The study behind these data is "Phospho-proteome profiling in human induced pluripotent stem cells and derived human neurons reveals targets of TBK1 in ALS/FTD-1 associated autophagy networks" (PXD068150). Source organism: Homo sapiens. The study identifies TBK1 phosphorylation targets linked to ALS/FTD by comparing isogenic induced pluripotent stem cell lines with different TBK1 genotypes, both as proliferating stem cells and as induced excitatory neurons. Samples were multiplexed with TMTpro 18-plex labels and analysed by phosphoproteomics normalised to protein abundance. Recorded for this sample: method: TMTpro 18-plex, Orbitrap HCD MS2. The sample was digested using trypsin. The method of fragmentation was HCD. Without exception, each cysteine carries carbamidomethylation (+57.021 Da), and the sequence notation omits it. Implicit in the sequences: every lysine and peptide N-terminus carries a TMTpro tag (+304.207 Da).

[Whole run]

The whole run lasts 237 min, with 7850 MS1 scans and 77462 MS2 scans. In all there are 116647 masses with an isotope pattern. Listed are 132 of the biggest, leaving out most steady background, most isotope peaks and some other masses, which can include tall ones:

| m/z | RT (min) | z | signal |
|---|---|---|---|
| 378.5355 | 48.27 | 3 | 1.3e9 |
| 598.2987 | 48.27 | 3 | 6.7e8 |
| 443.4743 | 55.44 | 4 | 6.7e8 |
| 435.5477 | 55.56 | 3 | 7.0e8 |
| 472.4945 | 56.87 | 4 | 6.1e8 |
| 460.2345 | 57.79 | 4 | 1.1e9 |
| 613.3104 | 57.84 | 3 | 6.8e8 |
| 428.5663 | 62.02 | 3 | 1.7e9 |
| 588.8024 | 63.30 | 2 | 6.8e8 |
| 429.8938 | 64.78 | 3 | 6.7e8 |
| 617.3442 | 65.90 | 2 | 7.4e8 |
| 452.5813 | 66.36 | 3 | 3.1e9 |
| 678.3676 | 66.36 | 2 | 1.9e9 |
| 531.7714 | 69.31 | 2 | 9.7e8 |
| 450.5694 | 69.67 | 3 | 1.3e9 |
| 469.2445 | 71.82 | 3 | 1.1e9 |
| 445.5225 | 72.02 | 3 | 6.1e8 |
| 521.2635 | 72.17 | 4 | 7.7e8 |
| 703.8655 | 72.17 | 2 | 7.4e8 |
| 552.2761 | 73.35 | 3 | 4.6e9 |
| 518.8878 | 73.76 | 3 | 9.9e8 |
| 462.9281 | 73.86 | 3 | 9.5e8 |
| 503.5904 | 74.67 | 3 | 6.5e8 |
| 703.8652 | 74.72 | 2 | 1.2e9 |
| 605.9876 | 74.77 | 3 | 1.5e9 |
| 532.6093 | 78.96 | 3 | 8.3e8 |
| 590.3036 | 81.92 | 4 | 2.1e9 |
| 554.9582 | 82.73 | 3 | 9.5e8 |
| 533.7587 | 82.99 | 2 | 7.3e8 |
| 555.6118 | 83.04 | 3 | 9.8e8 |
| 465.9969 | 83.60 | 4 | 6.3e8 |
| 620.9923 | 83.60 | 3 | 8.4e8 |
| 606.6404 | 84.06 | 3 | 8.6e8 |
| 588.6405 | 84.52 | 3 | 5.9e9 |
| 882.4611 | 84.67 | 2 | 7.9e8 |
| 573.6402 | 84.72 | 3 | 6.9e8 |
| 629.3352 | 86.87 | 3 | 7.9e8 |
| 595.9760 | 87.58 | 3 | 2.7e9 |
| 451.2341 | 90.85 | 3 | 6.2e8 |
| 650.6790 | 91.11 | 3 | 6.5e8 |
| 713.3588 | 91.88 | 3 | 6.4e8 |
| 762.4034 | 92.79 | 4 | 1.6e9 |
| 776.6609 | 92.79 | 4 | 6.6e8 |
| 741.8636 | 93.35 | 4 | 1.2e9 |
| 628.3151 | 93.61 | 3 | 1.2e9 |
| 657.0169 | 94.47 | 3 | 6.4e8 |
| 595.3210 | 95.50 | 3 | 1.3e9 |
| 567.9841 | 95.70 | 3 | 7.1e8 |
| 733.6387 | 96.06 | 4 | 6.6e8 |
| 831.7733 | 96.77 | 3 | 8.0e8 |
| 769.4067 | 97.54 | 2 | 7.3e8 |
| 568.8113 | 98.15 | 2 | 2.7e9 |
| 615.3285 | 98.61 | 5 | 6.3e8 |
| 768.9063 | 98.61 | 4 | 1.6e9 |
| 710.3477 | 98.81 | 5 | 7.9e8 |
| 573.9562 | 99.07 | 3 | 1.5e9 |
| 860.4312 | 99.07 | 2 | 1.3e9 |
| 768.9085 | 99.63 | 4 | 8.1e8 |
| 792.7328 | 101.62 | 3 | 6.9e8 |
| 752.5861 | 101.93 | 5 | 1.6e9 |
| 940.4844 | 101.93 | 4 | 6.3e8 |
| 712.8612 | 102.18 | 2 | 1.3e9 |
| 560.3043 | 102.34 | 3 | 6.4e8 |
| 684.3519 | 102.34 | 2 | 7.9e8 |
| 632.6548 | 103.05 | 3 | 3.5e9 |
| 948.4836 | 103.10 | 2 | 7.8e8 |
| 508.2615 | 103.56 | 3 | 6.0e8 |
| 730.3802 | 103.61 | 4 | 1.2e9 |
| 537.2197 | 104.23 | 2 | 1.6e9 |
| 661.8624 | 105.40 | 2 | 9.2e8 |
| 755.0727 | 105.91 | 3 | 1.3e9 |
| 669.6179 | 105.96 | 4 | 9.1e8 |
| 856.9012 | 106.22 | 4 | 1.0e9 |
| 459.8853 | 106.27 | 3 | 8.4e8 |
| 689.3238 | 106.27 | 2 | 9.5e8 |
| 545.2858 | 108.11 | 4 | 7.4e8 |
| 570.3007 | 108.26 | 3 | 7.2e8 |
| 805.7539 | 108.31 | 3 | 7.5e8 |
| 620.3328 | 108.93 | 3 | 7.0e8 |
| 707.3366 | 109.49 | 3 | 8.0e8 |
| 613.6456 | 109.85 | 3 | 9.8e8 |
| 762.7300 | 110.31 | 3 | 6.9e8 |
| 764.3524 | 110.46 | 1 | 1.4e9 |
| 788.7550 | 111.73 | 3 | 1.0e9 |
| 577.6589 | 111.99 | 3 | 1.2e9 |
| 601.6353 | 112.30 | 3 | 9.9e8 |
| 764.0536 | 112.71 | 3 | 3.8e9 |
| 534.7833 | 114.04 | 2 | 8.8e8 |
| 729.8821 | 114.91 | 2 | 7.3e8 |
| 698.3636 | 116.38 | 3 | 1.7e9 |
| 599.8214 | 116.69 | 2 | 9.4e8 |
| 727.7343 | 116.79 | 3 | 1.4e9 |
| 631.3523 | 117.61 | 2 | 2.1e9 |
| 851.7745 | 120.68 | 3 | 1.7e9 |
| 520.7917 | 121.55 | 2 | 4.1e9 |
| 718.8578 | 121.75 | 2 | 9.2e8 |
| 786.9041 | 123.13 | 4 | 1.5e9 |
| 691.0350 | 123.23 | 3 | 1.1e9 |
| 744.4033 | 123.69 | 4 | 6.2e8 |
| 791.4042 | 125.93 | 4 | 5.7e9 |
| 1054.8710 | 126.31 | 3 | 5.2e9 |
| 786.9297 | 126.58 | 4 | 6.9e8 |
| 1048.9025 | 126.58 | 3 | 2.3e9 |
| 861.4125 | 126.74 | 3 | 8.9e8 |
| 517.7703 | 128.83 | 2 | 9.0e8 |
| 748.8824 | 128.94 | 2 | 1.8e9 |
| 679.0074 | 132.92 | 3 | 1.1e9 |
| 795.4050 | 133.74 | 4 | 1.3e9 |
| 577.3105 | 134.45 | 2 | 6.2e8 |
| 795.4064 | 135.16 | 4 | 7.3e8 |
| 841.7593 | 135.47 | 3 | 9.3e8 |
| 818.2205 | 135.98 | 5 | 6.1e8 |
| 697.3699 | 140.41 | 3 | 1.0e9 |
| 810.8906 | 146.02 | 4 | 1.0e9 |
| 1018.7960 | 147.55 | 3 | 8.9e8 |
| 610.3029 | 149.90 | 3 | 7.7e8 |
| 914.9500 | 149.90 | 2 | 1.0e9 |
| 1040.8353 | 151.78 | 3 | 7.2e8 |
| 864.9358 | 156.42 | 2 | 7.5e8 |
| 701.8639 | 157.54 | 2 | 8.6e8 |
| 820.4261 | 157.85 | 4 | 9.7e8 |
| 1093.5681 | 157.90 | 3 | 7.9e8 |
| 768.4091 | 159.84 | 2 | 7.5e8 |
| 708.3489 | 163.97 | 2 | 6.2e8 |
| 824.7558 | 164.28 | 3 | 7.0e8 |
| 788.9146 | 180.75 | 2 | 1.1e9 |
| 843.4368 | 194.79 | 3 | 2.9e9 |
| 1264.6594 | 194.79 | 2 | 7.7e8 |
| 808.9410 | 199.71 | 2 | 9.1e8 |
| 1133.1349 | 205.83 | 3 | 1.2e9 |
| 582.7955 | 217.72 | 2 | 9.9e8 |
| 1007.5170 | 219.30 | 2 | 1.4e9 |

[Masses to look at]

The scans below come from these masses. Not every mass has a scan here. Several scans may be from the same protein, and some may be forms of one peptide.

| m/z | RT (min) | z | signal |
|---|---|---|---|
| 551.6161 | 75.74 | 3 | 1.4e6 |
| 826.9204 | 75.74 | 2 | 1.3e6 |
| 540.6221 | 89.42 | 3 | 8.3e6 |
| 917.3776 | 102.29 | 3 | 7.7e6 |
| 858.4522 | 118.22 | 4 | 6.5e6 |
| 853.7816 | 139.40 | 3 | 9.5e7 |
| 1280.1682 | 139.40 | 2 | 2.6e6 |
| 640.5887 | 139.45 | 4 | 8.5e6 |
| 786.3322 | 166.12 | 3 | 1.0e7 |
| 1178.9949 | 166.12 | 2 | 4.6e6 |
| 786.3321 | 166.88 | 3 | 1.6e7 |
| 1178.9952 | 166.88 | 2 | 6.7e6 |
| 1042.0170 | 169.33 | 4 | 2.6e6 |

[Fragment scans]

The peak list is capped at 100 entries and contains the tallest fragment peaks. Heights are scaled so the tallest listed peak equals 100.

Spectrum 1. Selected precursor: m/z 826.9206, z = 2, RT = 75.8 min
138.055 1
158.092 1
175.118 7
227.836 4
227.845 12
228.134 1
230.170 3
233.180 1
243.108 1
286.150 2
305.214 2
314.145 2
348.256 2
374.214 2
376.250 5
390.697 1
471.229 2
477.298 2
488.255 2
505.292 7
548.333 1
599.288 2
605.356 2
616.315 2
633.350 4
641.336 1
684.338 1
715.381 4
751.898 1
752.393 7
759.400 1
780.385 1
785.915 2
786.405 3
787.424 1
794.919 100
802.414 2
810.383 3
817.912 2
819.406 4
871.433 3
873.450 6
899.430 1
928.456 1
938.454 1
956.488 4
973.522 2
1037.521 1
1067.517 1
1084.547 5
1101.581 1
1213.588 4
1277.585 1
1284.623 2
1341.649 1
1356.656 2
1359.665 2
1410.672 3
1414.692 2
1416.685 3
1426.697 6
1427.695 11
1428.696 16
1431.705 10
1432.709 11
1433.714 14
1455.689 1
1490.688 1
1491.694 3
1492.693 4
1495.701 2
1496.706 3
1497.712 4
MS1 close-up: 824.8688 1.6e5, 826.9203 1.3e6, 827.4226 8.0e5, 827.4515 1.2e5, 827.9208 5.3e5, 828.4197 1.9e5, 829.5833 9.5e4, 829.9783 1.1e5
Best hit: AEQM[Oxidation]ASVQNAQR
Confidence in the match: confident
From: Tight junction protein 2 (TJP2, Q9UDY2)
Annotation:
  158.092 y1-NH3+
  175.118 y1+
  286.150 y2-NH3+
  305.214 intact tag
  348.256 a1+
  374.214 y3+
  376.250 b1+
  471.229 y4-NH3+
  477.298 a2+
  488.255 y4+
  505.292 b2+
  599.288 y5-NH3+
  605.356 a3+
  616.315 y5+
  633.350 b3+
  715.381 y6+
  752.393 a4+
  780.385 b4+
  787.424 b5-CH4SO+
  794.919 precursor-CH4SO++
  802.414 y7+
  817.912 precursor-H2O++
  873.450 y8+
  938.454 b6+
  956.488 y9-CH4SO+
  973.522 b7-CH4SO+
  1037.521 b7+
  1084.547 y10-CH4SO+
  1101.581 b8-CH4SO+
  1213.588 y11-CH4SO+
  1277.585 y11+

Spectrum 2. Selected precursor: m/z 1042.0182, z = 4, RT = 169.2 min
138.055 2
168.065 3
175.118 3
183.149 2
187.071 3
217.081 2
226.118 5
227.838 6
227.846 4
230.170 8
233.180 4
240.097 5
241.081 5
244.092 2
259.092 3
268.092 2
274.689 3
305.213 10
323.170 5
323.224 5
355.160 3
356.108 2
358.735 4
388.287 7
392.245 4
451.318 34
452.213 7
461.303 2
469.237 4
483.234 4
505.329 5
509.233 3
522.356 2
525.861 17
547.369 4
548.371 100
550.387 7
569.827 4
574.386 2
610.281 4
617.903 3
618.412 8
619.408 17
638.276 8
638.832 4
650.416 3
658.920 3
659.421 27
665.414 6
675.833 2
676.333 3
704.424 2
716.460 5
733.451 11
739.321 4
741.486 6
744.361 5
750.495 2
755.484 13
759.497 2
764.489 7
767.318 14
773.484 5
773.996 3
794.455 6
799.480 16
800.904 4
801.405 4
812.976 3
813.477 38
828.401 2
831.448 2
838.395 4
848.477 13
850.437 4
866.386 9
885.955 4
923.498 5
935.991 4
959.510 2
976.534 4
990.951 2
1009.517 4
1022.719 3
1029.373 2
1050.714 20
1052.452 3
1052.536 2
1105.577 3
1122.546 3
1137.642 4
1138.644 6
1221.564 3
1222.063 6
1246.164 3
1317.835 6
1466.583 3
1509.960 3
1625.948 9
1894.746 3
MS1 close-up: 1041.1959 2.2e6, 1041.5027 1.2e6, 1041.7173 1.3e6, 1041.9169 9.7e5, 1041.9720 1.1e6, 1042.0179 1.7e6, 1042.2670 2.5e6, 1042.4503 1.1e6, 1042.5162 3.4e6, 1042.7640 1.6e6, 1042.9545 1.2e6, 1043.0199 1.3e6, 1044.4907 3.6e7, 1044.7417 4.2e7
Best hit: SILKPST[Phospho]PIPPQEGEEVGES[Phospho]SEEQDNAPK
Confidence in the match: possible
Alternatives: SILKPST[Phospho]PIPPQEGEEVGESS[Phospho]EEQDNAPK, possible
The fragments leave the site open.
From: Tight junction protein 2 (TJP2, Q9UDY2)
Annotation under the best match:
  187.071 EG internal
  217.081 SE internal
  226.118 PQ internal
  241.081 EE-H2O internal
  244.092 QD internal
  259.092 EE internal
  274.689 y2++
  305.213 intact tag
  323.170 PPQ internal
  355.160 PQE internal
  392.245 b1+
  451.318 y1+
  452.213 PPQE internal
  505.329 b2+
  509.233 PPQEG internal
  525.861 b4++
  548.371 y2+
  574.386 b5++
  617.903 b6++
  618.412 b3+
  619.408 y3+
  638.276 PPQEGE internal
  659.421 b7-H3PO4++
  733.451 y4+
  764.489 b9-H3PO4++
  813.477 b9++
  831.448 y5-NH3+
  848.477 y5+
  959.510 y6-NH3+
  976.534 y6+
  1022.719 a4+
  1050.714 b4+
  1105.577 y7+
  1221.564 y20-H3PO4++
  1222.063 y20-H3PO4++ 13C
  1246.164 b17++
  1317.835 b7-H3PO4+
  1625.948 b9+

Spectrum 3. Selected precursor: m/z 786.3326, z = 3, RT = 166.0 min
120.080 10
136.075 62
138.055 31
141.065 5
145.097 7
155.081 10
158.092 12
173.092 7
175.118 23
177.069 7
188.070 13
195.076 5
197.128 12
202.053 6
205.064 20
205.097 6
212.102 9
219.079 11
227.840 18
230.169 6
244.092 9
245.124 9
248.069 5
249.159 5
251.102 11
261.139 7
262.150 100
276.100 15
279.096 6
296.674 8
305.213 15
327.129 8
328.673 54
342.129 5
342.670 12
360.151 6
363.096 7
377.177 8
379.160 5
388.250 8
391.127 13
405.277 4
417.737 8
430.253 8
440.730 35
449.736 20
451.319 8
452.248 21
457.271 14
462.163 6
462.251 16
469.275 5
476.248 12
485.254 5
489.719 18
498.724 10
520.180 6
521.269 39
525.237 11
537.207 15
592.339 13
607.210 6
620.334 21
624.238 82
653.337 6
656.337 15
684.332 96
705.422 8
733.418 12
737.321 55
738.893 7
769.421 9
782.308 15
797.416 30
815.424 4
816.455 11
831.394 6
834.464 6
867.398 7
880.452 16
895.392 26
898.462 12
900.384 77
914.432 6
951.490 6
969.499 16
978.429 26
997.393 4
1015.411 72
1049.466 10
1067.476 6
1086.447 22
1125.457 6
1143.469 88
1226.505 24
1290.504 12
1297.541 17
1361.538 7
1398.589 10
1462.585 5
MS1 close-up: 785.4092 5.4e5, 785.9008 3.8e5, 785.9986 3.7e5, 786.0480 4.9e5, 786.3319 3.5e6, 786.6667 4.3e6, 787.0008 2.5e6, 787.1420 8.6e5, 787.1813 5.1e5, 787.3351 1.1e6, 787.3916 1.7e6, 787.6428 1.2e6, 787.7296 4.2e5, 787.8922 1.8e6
Best hit: M[Oxidation]S[Phospho]YLTAM[Oxidation]GADYLSCDSR
Confidence in the match: confident
From: Tight junction protein 2 (TJP2, Q9UDY2)
Annotation:
  136.075 Imm-Y
  145.097 TA-CO internal
  155.081 TA-H2O internal
  158.092 y1-NH3+
  173.092 TA internal
  175.118 y1+
  177.069 M[Oxidation]G-CO internal
  205.064 M[Oxidation]G internal
  219.079 AM[Oxidation] internal
  244.092 GAD internal
  245.124 y2-NH3+
  248.069 SC internal
  251.102 DY-CO internal
  262.150 y2+
  276.100 AM[Oxidation]G internal
  279.096 DY internal
  305.213 intact tag
  360.151 y3-NH3+
  363.096 SCD internal
  377.177 y3+
  391.127 M[Oxidation]GAD internal
  452.248 b1+
  520.180 y4-NH3+
  521.269 b2-H3PO4+
  537.207 y4+
  607.210 y5-NH3+
  624.238 y5+
  684.332 b3-H3PO4+
  737.321 y6+
  782.308 b3+
  797.416 b4-H3PO4+
  831.394 b4-CH4SO+
  867.398 a4+
  895.392 b4+
  898.462 b5-H3PO4+
  900.384 y7+
  969.499 b6-H3PO4+
  978.429 b5-H2O+
  997.393 y8-H2O+
  1015.411 y8+
  1049.466 b6-H2O+
  1067.476 b6+
  1086.447 y9+
  1125.457 y10-H2O+
  1143.469 y10+
  1226.505 y11-CH4SO+
  1290.504 y11+
  1297.541 y12-CH4SO+
  1361.538 y12+
  1398.589 y13-CH4SO+
  1462.585 y13+

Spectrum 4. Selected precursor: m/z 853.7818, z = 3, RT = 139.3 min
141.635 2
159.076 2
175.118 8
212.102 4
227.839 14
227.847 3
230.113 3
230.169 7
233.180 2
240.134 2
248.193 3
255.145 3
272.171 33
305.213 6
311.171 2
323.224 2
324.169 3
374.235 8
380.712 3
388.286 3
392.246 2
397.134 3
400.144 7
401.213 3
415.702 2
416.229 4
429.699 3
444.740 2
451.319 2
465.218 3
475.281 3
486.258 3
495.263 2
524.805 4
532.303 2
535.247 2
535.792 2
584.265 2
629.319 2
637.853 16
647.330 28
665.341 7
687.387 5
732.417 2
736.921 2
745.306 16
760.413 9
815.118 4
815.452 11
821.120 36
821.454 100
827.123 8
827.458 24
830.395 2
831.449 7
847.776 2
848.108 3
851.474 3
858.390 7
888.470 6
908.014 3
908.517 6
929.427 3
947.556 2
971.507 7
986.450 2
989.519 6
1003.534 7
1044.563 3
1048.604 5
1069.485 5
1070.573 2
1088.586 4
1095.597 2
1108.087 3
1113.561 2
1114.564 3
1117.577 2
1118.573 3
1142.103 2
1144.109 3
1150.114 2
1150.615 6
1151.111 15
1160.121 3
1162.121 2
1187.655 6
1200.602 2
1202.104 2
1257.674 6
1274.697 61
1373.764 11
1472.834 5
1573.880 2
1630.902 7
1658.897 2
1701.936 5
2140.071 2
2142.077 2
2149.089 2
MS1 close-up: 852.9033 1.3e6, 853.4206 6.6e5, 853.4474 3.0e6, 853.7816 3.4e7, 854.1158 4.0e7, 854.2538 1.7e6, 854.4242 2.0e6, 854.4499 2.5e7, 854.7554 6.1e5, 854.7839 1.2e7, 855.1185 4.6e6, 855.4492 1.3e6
Best hit: S[Phospho]TGDIAGTVVPETNKEPR
Confidence in the match: probable
Alternatives: ST[Phospho]GDIAGTVVPETNKEPR, unlikely
The fragments leave the site open.
From: Tight junction protein 2 (TJP2, Q9UDY2)
Annotation under the best match:
  159.076 TG internal
  175.118 y1+
  212.102 AGT-H2O internal
  230.113 AGT internal
  255.145 y2-NH3+
  272.171 y2+
  305.213 intact tag
  401.213 y3+
  475.281 b2-H3PO4+
  524.805 y6++
  532.303 b3-H3PO4+
  637.853 y8++
  647.330 b4-H3PO4+
  687.387 y9++
  736.921 y10++
  745.306 b4+
  760.413 b5-H3PO4+
  821.120 precursor-H3PO4+++
  821.454 precursor-H3PO4+++ 13C
  830.395 a5+
  831.449 b6-H3PO4+
  847.776 precursor-H2O+++
  848.108 precursor-NH3+++
  851.474 y13++
  858.390 b5+
  888.470 b7-H3PO4+
  908.014 y14++
  908.517 y14++ 13C
  929.427 b6+
  947.556 y5+
  986.450 b7+
  989.519 b8-H3PO4+
  1003.534 PETNKE internal
  1044.563 y17++
  1048.604 y6+
  1069.485 b8-H2O+
  1088.586 b9-H3PO4+
  1095.597 b16-H3PO4++
  1187.655 b10-H3PO4+
  1257.674 y8-NH3+
  1274.697 y8+
  1373.764 y9+
  1472.834 y10+
  1573.880 y11+
  1630.902 y12+
  1701.936 y13+
  2142.077 b15-NH3+

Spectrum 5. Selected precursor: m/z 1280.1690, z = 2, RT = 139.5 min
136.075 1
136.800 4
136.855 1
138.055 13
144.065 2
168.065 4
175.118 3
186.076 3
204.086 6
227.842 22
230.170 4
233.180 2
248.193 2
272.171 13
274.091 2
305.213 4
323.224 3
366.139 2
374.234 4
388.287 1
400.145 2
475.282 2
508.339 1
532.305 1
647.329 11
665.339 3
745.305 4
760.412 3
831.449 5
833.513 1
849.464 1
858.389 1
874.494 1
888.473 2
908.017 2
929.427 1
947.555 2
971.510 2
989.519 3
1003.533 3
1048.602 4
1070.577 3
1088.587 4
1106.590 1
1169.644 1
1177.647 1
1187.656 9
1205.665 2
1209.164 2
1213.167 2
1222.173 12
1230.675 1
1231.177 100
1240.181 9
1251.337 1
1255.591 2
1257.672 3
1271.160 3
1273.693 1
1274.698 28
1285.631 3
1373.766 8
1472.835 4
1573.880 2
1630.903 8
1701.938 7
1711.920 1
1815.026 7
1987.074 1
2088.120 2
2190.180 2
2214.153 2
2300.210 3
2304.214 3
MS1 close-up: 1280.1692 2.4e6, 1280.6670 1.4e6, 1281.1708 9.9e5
Same neutral mass as scan 4, at another charge and at about the same time. Shared peaks include that scan's y6+, y8+, y9+, y10+, y11+, y12+, y13+ and y14++.
Best hit: S[Phospho]TGDIAGTVVPETNKEPR
Confidence in the match: confident
From: Tight junction protein 2 (TJP2, Q9UDY2)
Annotation:
  175.118 y1+
  272.171 y2+
  305.213 intact tag
  475.282 b2-H3PO4+
  532.305 b3-H3PO4+
  647.329 b4-H3PO4+
  745.305 b4+
  760.412 b5-H3PO4+
  831.449 b6-H3PO4+
  833.513 y4+
  858.389 b5+
  874.494 PETNK internal
  888.473 b7-H3PO4+
  908.017 y14++
  929.427 b6+
  947.555 y5+
  989.519 b8-H3PO4+
  1003.533 PETNKE internal
  1048.602 y6+
  1088.587 b9-H3PO4+
  1177.647 y7+
  1187.656 b10-H3PO4+
  1231.177 precursor-H3PO4++
  1257.672 y8-NH3+
  1271.160 precursor-H2O++
  1274.698 y8+
  1285.631 b10+
  1373.766 y9+
  1472.835 y10+
  1573.880 y11+
  1630.903 y12+
  1701.938 y13+
  1815.026 y14+
  1987.074 y16+
  2088.120 y17+
  2190.180 b16-H3PO4+

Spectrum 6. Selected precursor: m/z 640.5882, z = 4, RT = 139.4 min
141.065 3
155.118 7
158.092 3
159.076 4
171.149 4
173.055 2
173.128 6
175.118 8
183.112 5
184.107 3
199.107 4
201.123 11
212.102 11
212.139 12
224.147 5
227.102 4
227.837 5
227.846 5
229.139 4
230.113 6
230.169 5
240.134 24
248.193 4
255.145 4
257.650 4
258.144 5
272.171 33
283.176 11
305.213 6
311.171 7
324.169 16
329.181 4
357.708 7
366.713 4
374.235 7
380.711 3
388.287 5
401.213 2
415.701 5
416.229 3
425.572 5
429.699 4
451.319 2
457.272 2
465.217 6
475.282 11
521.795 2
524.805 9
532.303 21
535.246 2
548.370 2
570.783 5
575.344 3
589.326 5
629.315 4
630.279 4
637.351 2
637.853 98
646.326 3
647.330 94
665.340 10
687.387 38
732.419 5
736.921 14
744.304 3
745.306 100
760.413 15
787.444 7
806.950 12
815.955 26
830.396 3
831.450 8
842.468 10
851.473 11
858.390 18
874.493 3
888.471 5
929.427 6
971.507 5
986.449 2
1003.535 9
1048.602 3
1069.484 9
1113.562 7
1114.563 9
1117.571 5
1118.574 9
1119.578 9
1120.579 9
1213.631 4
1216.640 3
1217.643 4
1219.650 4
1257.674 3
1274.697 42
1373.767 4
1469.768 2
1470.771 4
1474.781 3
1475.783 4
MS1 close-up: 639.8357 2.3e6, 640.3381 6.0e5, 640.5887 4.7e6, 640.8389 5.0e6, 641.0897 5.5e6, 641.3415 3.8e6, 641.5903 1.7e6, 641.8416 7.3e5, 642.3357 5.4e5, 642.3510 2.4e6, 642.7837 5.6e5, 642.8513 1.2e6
The same neutral mass as scan 4, at another charge and at about the same time. The peaks in common include scan 4's y6+, y6++, y8+, y8++, y9+, y9++, y10++ and y13++.
Best hit: S[Phospho]TGDIAGTVVPETNKEPR
Confidence in the match: probable
Alternatives: ST[Phospho]GDIAGTVVPETNKEPR, unlikely
The fragments leave the site open.
From: Tight junction protein 2 (TJP2, Q9UDY2)
Annotation under the best match:
  141.065 TG-H2O internal
  158.092 y1-NH3+
  159.076 TG internal
  173.055 GD internal
  173.128 TV-CO internal
  175.118 y1+
  183.112 TV-H2O internal
  199.107 PE-CO internal
  201.123 TV internal
  212.102 AGT-H2O internal
  227.102 PE internal
  230.113 AGT internal
  240.134 GTV-H2O internal
  255.145 y2-NH3+
  258.144 GTV internal
  272.171 y2+
  305.213 intact tag
  329.181 AGTV internal
  401.213 y3+
  425.572 y8+++
  475.282 b2-H3PO4+
  524.805 y6++
  532.303 b3-H3PO4+
  589.326 y7++
  630.279 b3+
  637.853 y8++
  647.330 b4-H3PO4+
  687.387 y9++
  736.921 y10++
  745.306 b4+
  760.413 b5-H3PO4+
  787.444 y11++
  806.950 y12-H2O++
  815.955 y12++
  830.396 a5+
  831.450 b6-H3PO4+
  842.468 y13-H2O++
  851.473 y13++
  858.390 b5+
  874.493 PETNK internal
  888.471 b7-H3PO4+
  929.427 b6+
  986.449 b7+
  1003.535 PETNKE internal
  1048.602 y6+
  1069.484 b8-H2O+
  1257.674 y8-NH3+
  1274.697 y8+
  1373.767 y9+

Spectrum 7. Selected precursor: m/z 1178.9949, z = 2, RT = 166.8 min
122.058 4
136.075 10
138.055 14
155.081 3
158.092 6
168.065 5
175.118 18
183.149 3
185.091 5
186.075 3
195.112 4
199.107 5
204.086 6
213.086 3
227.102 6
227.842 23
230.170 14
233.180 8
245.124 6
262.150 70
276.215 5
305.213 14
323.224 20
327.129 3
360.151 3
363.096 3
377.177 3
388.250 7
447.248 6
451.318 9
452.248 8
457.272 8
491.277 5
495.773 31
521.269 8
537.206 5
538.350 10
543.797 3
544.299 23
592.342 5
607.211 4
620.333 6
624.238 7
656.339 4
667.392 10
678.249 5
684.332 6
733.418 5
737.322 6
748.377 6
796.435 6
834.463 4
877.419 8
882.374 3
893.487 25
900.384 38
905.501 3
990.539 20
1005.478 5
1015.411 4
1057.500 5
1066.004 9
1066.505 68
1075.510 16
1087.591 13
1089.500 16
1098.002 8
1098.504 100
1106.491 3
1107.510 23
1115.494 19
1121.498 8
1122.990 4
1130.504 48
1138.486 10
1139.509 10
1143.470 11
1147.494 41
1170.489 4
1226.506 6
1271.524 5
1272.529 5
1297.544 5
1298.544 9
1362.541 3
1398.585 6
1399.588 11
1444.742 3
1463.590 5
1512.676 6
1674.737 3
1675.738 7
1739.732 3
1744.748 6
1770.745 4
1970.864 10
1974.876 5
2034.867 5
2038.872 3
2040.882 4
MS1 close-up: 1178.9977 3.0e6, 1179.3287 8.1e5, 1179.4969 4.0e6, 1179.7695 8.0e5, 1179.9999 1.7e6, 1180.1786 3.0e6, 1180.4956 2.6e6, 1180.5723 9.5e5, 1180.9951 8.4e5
Same neutral mass as scan 3, at another charge. Shared peaks include that scan's y2+, y3+, y4+, y5+, y6+, y7+, y8+ and y10+.
Best hit: M[Oxidation]S[Phospho]YLTAM[Oxidation]GADYLSCDSR
Confidence in the match: probable
Alternatives: M[Oxidation]SYLT[Phospho]AM[Oxidation]GADYLSCDSR, unlikely
The fragments leave the site open.
From: Tight junction protein 2 (TJP2, Q9UDY2)
Annotation under the best match:
  136.075 Imm-Y
  158.092 y1-NH3+
  175.118 y1+
  245.124 y2-NH3+
  262.150 y2+
  305.213 intact tag
  360.151 y3-NH3+
  363.096 SCD internal
  377.177 y3+
  452.248 b1+
  521.269 b2-H3PO4+
  537.206 y4+
  607.211 y5-NH3+
  624.238 y5+
  684.332 b3-H3PO4+
  737.322 y6+
  882.374 y7-H2O+
  900.384 y7+
  1015.411 y8+
  1143.470 y10+
  1226.506 y11-CH4SO+
  1271.524 b8+
  1272.529 b8+ 13C
  1297.544 y12-CH4SO+
  1398.585 y13-CH4SO+
  1674.737 y15-CH4SO+

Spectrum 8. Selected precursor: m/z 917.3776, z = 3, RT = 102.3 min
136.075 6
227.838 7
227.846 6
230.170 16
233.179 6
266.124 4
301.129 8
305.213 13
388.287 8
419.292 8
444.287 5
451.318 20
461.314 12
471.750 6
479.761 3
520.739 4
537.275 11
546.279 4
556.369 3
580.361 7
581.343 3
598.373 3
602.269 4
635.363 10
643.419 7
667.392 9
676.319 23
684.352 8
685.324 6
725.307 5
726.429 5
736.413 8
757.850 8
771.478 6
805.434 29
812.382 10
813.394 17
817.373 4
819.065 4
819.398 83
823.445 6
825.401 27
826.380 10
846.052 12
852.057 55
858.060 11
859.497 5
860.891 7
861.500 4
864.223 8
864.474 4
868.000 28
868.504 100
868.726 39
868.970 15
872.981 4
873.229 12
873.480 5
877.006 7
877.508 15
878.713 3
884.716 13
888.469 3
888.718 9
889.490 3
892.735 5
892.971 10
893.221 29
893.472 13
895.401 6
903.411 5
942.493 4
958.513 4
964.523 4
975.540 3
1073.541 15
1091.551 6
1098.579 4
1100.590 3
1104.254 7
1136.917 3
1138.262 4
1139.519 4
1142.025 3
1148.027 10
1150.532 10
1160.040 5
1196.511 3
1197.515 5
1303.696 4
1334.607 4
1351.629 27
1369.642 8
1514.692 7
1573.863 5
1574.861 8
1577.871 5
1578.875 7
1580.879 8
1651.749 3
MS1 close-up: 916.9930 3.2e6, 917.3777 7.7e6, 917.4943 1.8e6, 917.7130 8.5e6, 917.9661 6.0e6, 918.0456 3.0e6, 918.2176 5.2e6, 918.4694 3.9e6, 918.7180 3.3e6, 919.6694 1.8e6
Best hit: RHQYS[Phospho]DYDYHS[Phospho]S[Phospho]SEK
Confidence in the match: probable
From: Tight junction protein 2 (TJP2, Q9UDY2)
Annotation:
  136.075 Imm-Y
  305.213 intact tag
  451.318 y1+
  461.314 b1+
  479.761 b5-H3PO4++
  520.739 y6-H3PO4++
  537.275 b6-H3PO4++
  580.361 y2+
  581.343 b2-NH3+
  598.373 b2+
  602.269 y7-H3PO4++
  667.392 y3+
  676.319 b8-H3PO4++
  725.307 b8++
  726.429 b3+
  736.413 y4-H3PO4+
  757.850 b9-H3PO4++
  826.380 b10-H3PO4++
  861.500 a4+
  884.716 precursor-H3PO4+++
  889.490 b4+
  903.411 y5-H3PO4+
  958.513 b5-H3PO4+
  1073.541 b6-H3PO4+
  1351.629 b8-H3PO4+
  1514.692 b9-H3PO4+
  1651.749 b10-H3PO4+

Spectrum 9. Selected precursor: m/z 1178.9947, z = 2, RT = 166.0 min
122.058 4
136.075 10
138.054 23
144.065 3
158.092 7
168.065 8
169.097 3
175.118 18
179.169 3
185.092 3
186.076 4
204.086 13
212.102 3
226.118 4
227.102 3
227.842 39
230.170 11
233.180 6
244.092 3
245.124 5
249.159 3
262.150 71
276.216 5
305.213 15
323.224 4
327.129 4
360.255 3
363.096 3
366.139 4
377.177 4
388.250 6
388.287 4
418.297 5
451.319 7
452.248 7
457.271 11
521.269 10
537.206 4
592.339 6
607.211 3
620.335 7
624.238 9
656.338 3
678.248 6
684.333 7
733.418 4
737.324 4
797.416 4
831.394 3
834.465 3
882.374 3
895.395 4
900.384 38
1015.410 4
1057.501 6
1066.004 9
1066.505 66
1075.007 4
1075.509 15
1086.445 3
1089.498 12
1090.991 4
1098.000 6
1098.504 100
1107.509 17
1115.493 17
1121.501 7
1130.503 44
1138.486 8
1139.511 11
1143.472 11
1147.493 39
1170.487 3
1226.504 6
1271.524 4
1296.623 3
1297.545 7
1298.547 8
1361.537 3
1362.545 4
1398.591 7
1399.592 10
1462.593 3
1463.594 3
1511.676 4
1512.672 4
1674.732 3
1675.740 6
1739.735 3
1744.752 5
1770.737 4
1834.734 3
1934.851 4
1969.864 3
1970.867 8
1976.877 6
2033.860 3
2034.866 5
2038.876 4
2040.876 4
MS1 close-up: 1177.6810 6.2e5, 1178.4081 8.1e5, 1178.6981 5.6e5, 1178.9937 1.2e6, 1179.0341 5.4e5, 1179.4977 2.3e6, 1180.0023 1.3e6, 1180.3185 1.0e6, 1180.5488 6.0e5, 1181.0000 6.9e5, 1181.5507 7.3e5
The same precursor as scan 7. Recurring here: that scan's y2+, y3+, y4+, y5+, y6+, y7+, y8+ and y10+.
Best hit: M[Oxidation]S[Phospho]YLTAM[Oxidation]GADYLSCDSR
Confidence in the match: confident
From: Tight junction protein 2 (TJP2, Q9UDY2)
Annotation:
  136.075 Imm-Y
  158.092 y1-NH3+
  175.118 y1+
  244.092 GAD internal
  245.124 y2-NH3+
  262.150 y2+
  305.213 intact tag
  363.096 SCD internal
  377.177 y3+
  452.248 b1+
  521.269 b2-H3PO4+
  537.206 y4+
  607.211 y5-NH3+
  624.238 y5+
  684.333 b3-H3PO4+
  737.324 y6+
  797.416 b4-H3PO4+
  831.394 b4-CH4SO+
  882.374 y7-H2O+
  895.395 b4+
  900.384 y7+
  1015.410 y8+
  1086.445 y9+
  1143.472 y10+
  1170.487 precursor-NH3++
  1226.504 y11-CH4SO+
  1271.524 b8+
  1297.545 y12-CH4SO+
  1298.547 y12-CH4SO+ 13C
  1361.537 y12+
  1362.545 y12+ 13C
  1398.591 y13-CH4SO+
  1399.592 y13-CH4SO+ 13C
  1462.593 y13+
  1463.594 y13+ 13C
  1511.676 y14-CH4SO+
  1512.672 y14-CH4SO+ 13C
  1674.732 y15-CH4SO+

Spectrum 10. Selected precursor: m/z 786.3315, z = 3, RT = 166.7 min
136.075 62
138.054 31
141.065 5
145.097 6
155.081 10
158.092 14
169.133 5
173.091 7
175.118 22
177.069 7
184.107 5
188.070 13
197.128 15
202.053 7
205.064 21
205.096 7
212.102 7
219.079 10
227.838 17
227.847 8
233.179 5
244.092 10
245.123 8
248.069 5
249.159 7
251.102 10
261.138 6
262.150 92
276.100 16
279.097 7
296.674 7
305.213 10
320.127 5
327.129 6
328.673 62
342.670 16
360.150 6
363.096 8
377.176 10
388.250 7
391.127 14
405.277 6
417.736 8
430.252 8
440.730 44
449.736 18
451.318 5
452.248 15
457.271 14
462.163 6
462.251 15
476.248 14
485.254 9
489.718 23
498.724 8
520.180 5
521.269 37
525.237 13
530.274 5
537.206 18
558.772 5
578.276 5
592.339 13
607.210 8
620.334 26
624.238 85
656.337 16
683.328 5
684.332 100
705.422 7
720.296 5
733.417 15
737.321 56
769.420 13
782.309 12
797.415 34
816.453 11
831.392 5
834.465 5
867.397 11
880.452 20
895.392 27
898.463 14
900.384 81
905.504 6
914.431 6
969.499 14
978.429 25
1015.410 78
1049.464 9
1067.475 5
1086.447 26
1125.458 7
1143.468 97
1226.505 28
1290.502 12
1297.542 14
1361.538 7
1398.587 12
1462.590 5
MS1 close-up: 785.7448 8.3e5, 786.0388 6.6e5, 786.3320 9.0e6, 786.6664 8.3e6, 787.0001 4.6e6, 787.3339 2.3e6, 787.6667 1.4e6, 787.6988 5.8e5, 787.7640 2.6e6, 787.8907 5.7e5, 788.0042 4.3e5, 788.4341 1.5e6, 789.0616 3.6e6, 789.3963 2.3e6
The same neutral mass as scan 9, at another charge. Recurring here: that scan's y5+, y6+, y7+, y8+, y9+, y10+, y12+ and y13+.
Best hit: M[Oxidation]S[Phospho]YLTAM[Oxidation]GADYLSCDSR
Confidence in the match: confident
From: Tight junction protein 2 (TJP2, Q9UDY2)
Annotation:
  136.075 Imm-Y
  145.097 TA-CO internal
  155.081 TA-H2O internal
  158.092 y1-NH3+
  173.091 TA internal
  175.118 y1+
  177.069 M[Oxidation]G-CO internal
  205.064 M[Oxidation]G internal
  219.079 AM[Oxidation] internal
  244.092 GAD internal
  245.123 y2-NH3+
  248.069 SC internal
  251.102 DY-CO internal
  262.150 y2+
  276.100 AM[Oxidation]G internal
  279.097 DY internal
  305.213 intact tag
  320.127 TAM[Oxidation] internal
  360.150 y3-NH3+
  363.096 SCD internal
  377.176 y3+
  391.127 M[Oxidation]GAD internal
  452.248 b1+
  520.180 y4-NH3+
  521.269 b2-H3PO4+
  537.206 y4+
  607.210 y5-NH3+
  624.238 y5+
  684.332 b3-H3PO4+
  720.296 y6-NH3+
  737.321 y6+
  782.309 b3+
  797.415 b4-H3PO4+
  831.392 b4-CH4SO+
  867.397 a4+
  895.392 b4+
  898.463 b5-H3PO4+
  900.384 y7+
  969.499 b6-H3PO4+
  978.429 b5-H2O+
  1015.410 y8+
  1049.464 b6-H2O+
  1067.475 b6+
  1086.447 y9+
  1125.458 y10-H2O+
  1143.468 y10+
  1226.505 y11-CH4SO+
  1290.502 y11+
  1297.542 y12-CH4SO+
  1361.538 y12+
  1398.587 y13-CH4SO+
  1462.590 y13+

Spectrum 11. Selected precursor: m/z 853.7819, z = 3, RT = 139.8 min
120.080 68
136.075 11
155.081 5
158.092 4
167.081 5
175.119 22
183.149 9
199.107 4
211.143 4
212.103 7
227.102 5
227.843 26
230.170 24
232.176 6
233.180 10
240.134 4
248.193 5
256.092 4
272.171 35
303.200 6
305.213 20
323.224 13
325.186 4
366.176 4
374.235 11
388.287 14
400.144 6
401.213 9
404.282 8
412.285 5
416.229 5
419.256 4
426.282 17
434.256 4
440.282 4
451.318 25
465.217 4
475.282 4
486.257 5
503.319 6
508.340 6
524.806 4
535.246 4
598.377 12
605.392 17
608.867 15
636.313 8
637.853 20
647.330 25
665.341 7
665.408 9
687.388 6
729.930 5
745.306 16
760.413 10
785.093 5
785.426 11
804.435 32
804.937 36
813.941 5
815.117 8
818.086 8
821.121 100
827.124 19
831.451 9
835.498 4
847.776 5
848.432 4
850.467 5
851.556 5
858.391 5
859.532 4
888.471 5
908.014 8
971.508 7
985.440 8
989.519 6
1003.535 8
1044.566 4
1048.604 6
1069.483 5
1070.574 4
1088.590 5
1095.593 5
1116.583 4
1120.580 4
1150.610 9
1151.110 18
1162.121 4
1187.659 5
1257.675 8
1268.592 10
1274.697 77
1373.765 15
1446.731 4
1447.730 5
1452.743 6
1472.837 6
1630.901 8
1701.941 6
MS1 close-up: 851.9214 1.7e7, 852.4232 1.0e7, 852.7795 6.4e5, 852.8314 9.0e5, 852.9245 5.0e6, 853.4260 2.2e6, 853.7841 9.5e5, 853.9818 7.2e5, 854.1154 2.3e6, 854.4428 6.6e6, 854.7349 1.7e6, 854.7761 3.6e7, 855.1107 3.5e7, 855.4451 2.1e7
The same neutral mass as scan 6, in a different charge state and at about the same time. The peaks in common include that scan's y2+, y3+, y6+, y6++, y8+, y8++, y9+ and y9++.
Best hit: S[Phospho]TGDIAGTVVPETNKEPR
Confidence in the match: probable
From: Tight junction protein 2 (TJP2, Q9UDY2)
Annotation:
  158.092 y1-NH3+
  175.119 y1+
  272.171 y2+
  305.213 intact tag
  401.213 y3+
  475.282 b2-H3PO4+
  524.806 y6++
  637.853 y8++
  647.330 b4-H3PO4+
  687.388 y9++
  745.306 b4+
  760.413 b5-H3PO4+
  821.121 precursor-H3PO4+++
  831.451 b6-H3PO4+
  847.776 precursor-H2O+++
  858.391 b5+
  888.471 b7-H3PO4+
  908.014 y14++
  989.519 b8-H3PO4+
  1003.535 PETNKE internal
  1044.566 y17++
  1048.604 y6+
  1069.483 b8-H2O+
  1088.590 b9-H3PO4+
  1095.593 b16-H3PO4++
  1187.659 b10-H3PO4+
  1257.675 y8-NH3+
  1274.697 y8+
  1373.765 y9+
  1472.837 y10+
  1630.901 y12+
  1701.941 y13+

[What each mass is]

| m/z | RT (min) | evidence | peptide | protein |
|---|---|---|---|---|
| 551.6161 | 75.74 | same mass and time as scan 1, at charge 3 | AEQM[Oxidation]ASVQNAQR | TJP2 |
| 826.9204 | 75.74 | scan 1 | AEQM[Oxidation]ASVQNAQR | TJP2 |
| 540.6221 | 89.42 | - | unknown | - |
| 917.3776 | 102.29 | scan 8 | RHQYS[Phospho]DYDYHS[Phospho]S[Phospho]SEK | TJP2 |
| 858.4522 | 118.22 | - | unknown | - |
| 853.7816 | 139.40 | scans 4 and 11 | S[Phospho]TGDIAGTVVPETNKEPR | TJP2 |
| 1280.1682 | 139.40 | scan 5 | S[Phospho]TGDIAGTVVPETNKEPR | TJP2 |
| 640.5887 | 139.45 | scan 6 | S[Phospho]TGDIAGTVVPETNKEPR (site uncertain) | TJP2 |
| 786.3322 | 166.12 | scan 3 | M[Oxidation]S[Phospho]YLTAM[Oxidation]GADYLSCDSR | TJP2 |
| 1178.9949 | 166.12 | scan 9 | M[Oxidation]S[Phospho]YLTAM[Oxidation]GADYLSCDSR | TJP2 |
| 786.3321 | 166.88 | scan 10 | M[Oxidation]S[Phospho]YLTAM[Oxidation]GADYLSCDSR | TJP2 |
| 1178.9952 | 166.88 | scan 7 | M[Oxidation]S[Phospho]YLTAM[Oxidation]GADYLSCDSR (site uncertain) | TJP2 |
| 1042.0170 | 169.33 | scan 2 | SILKPST[Phospho]PIPPQEGEEVGES[Phospho]SEEQDNAPK (site uncertain) | TJP2 |

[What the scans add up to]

- Scans 1, 2, 3, 4, 5, 6, 7, 8, 9, 10 and 11: 5 peptides of Tight junction protein 2 (TJP2, Q9UDY2). These scans cover residues 420-434, 461-478, 665-676, 901-917 and 1048-1076 of its 1190 residues.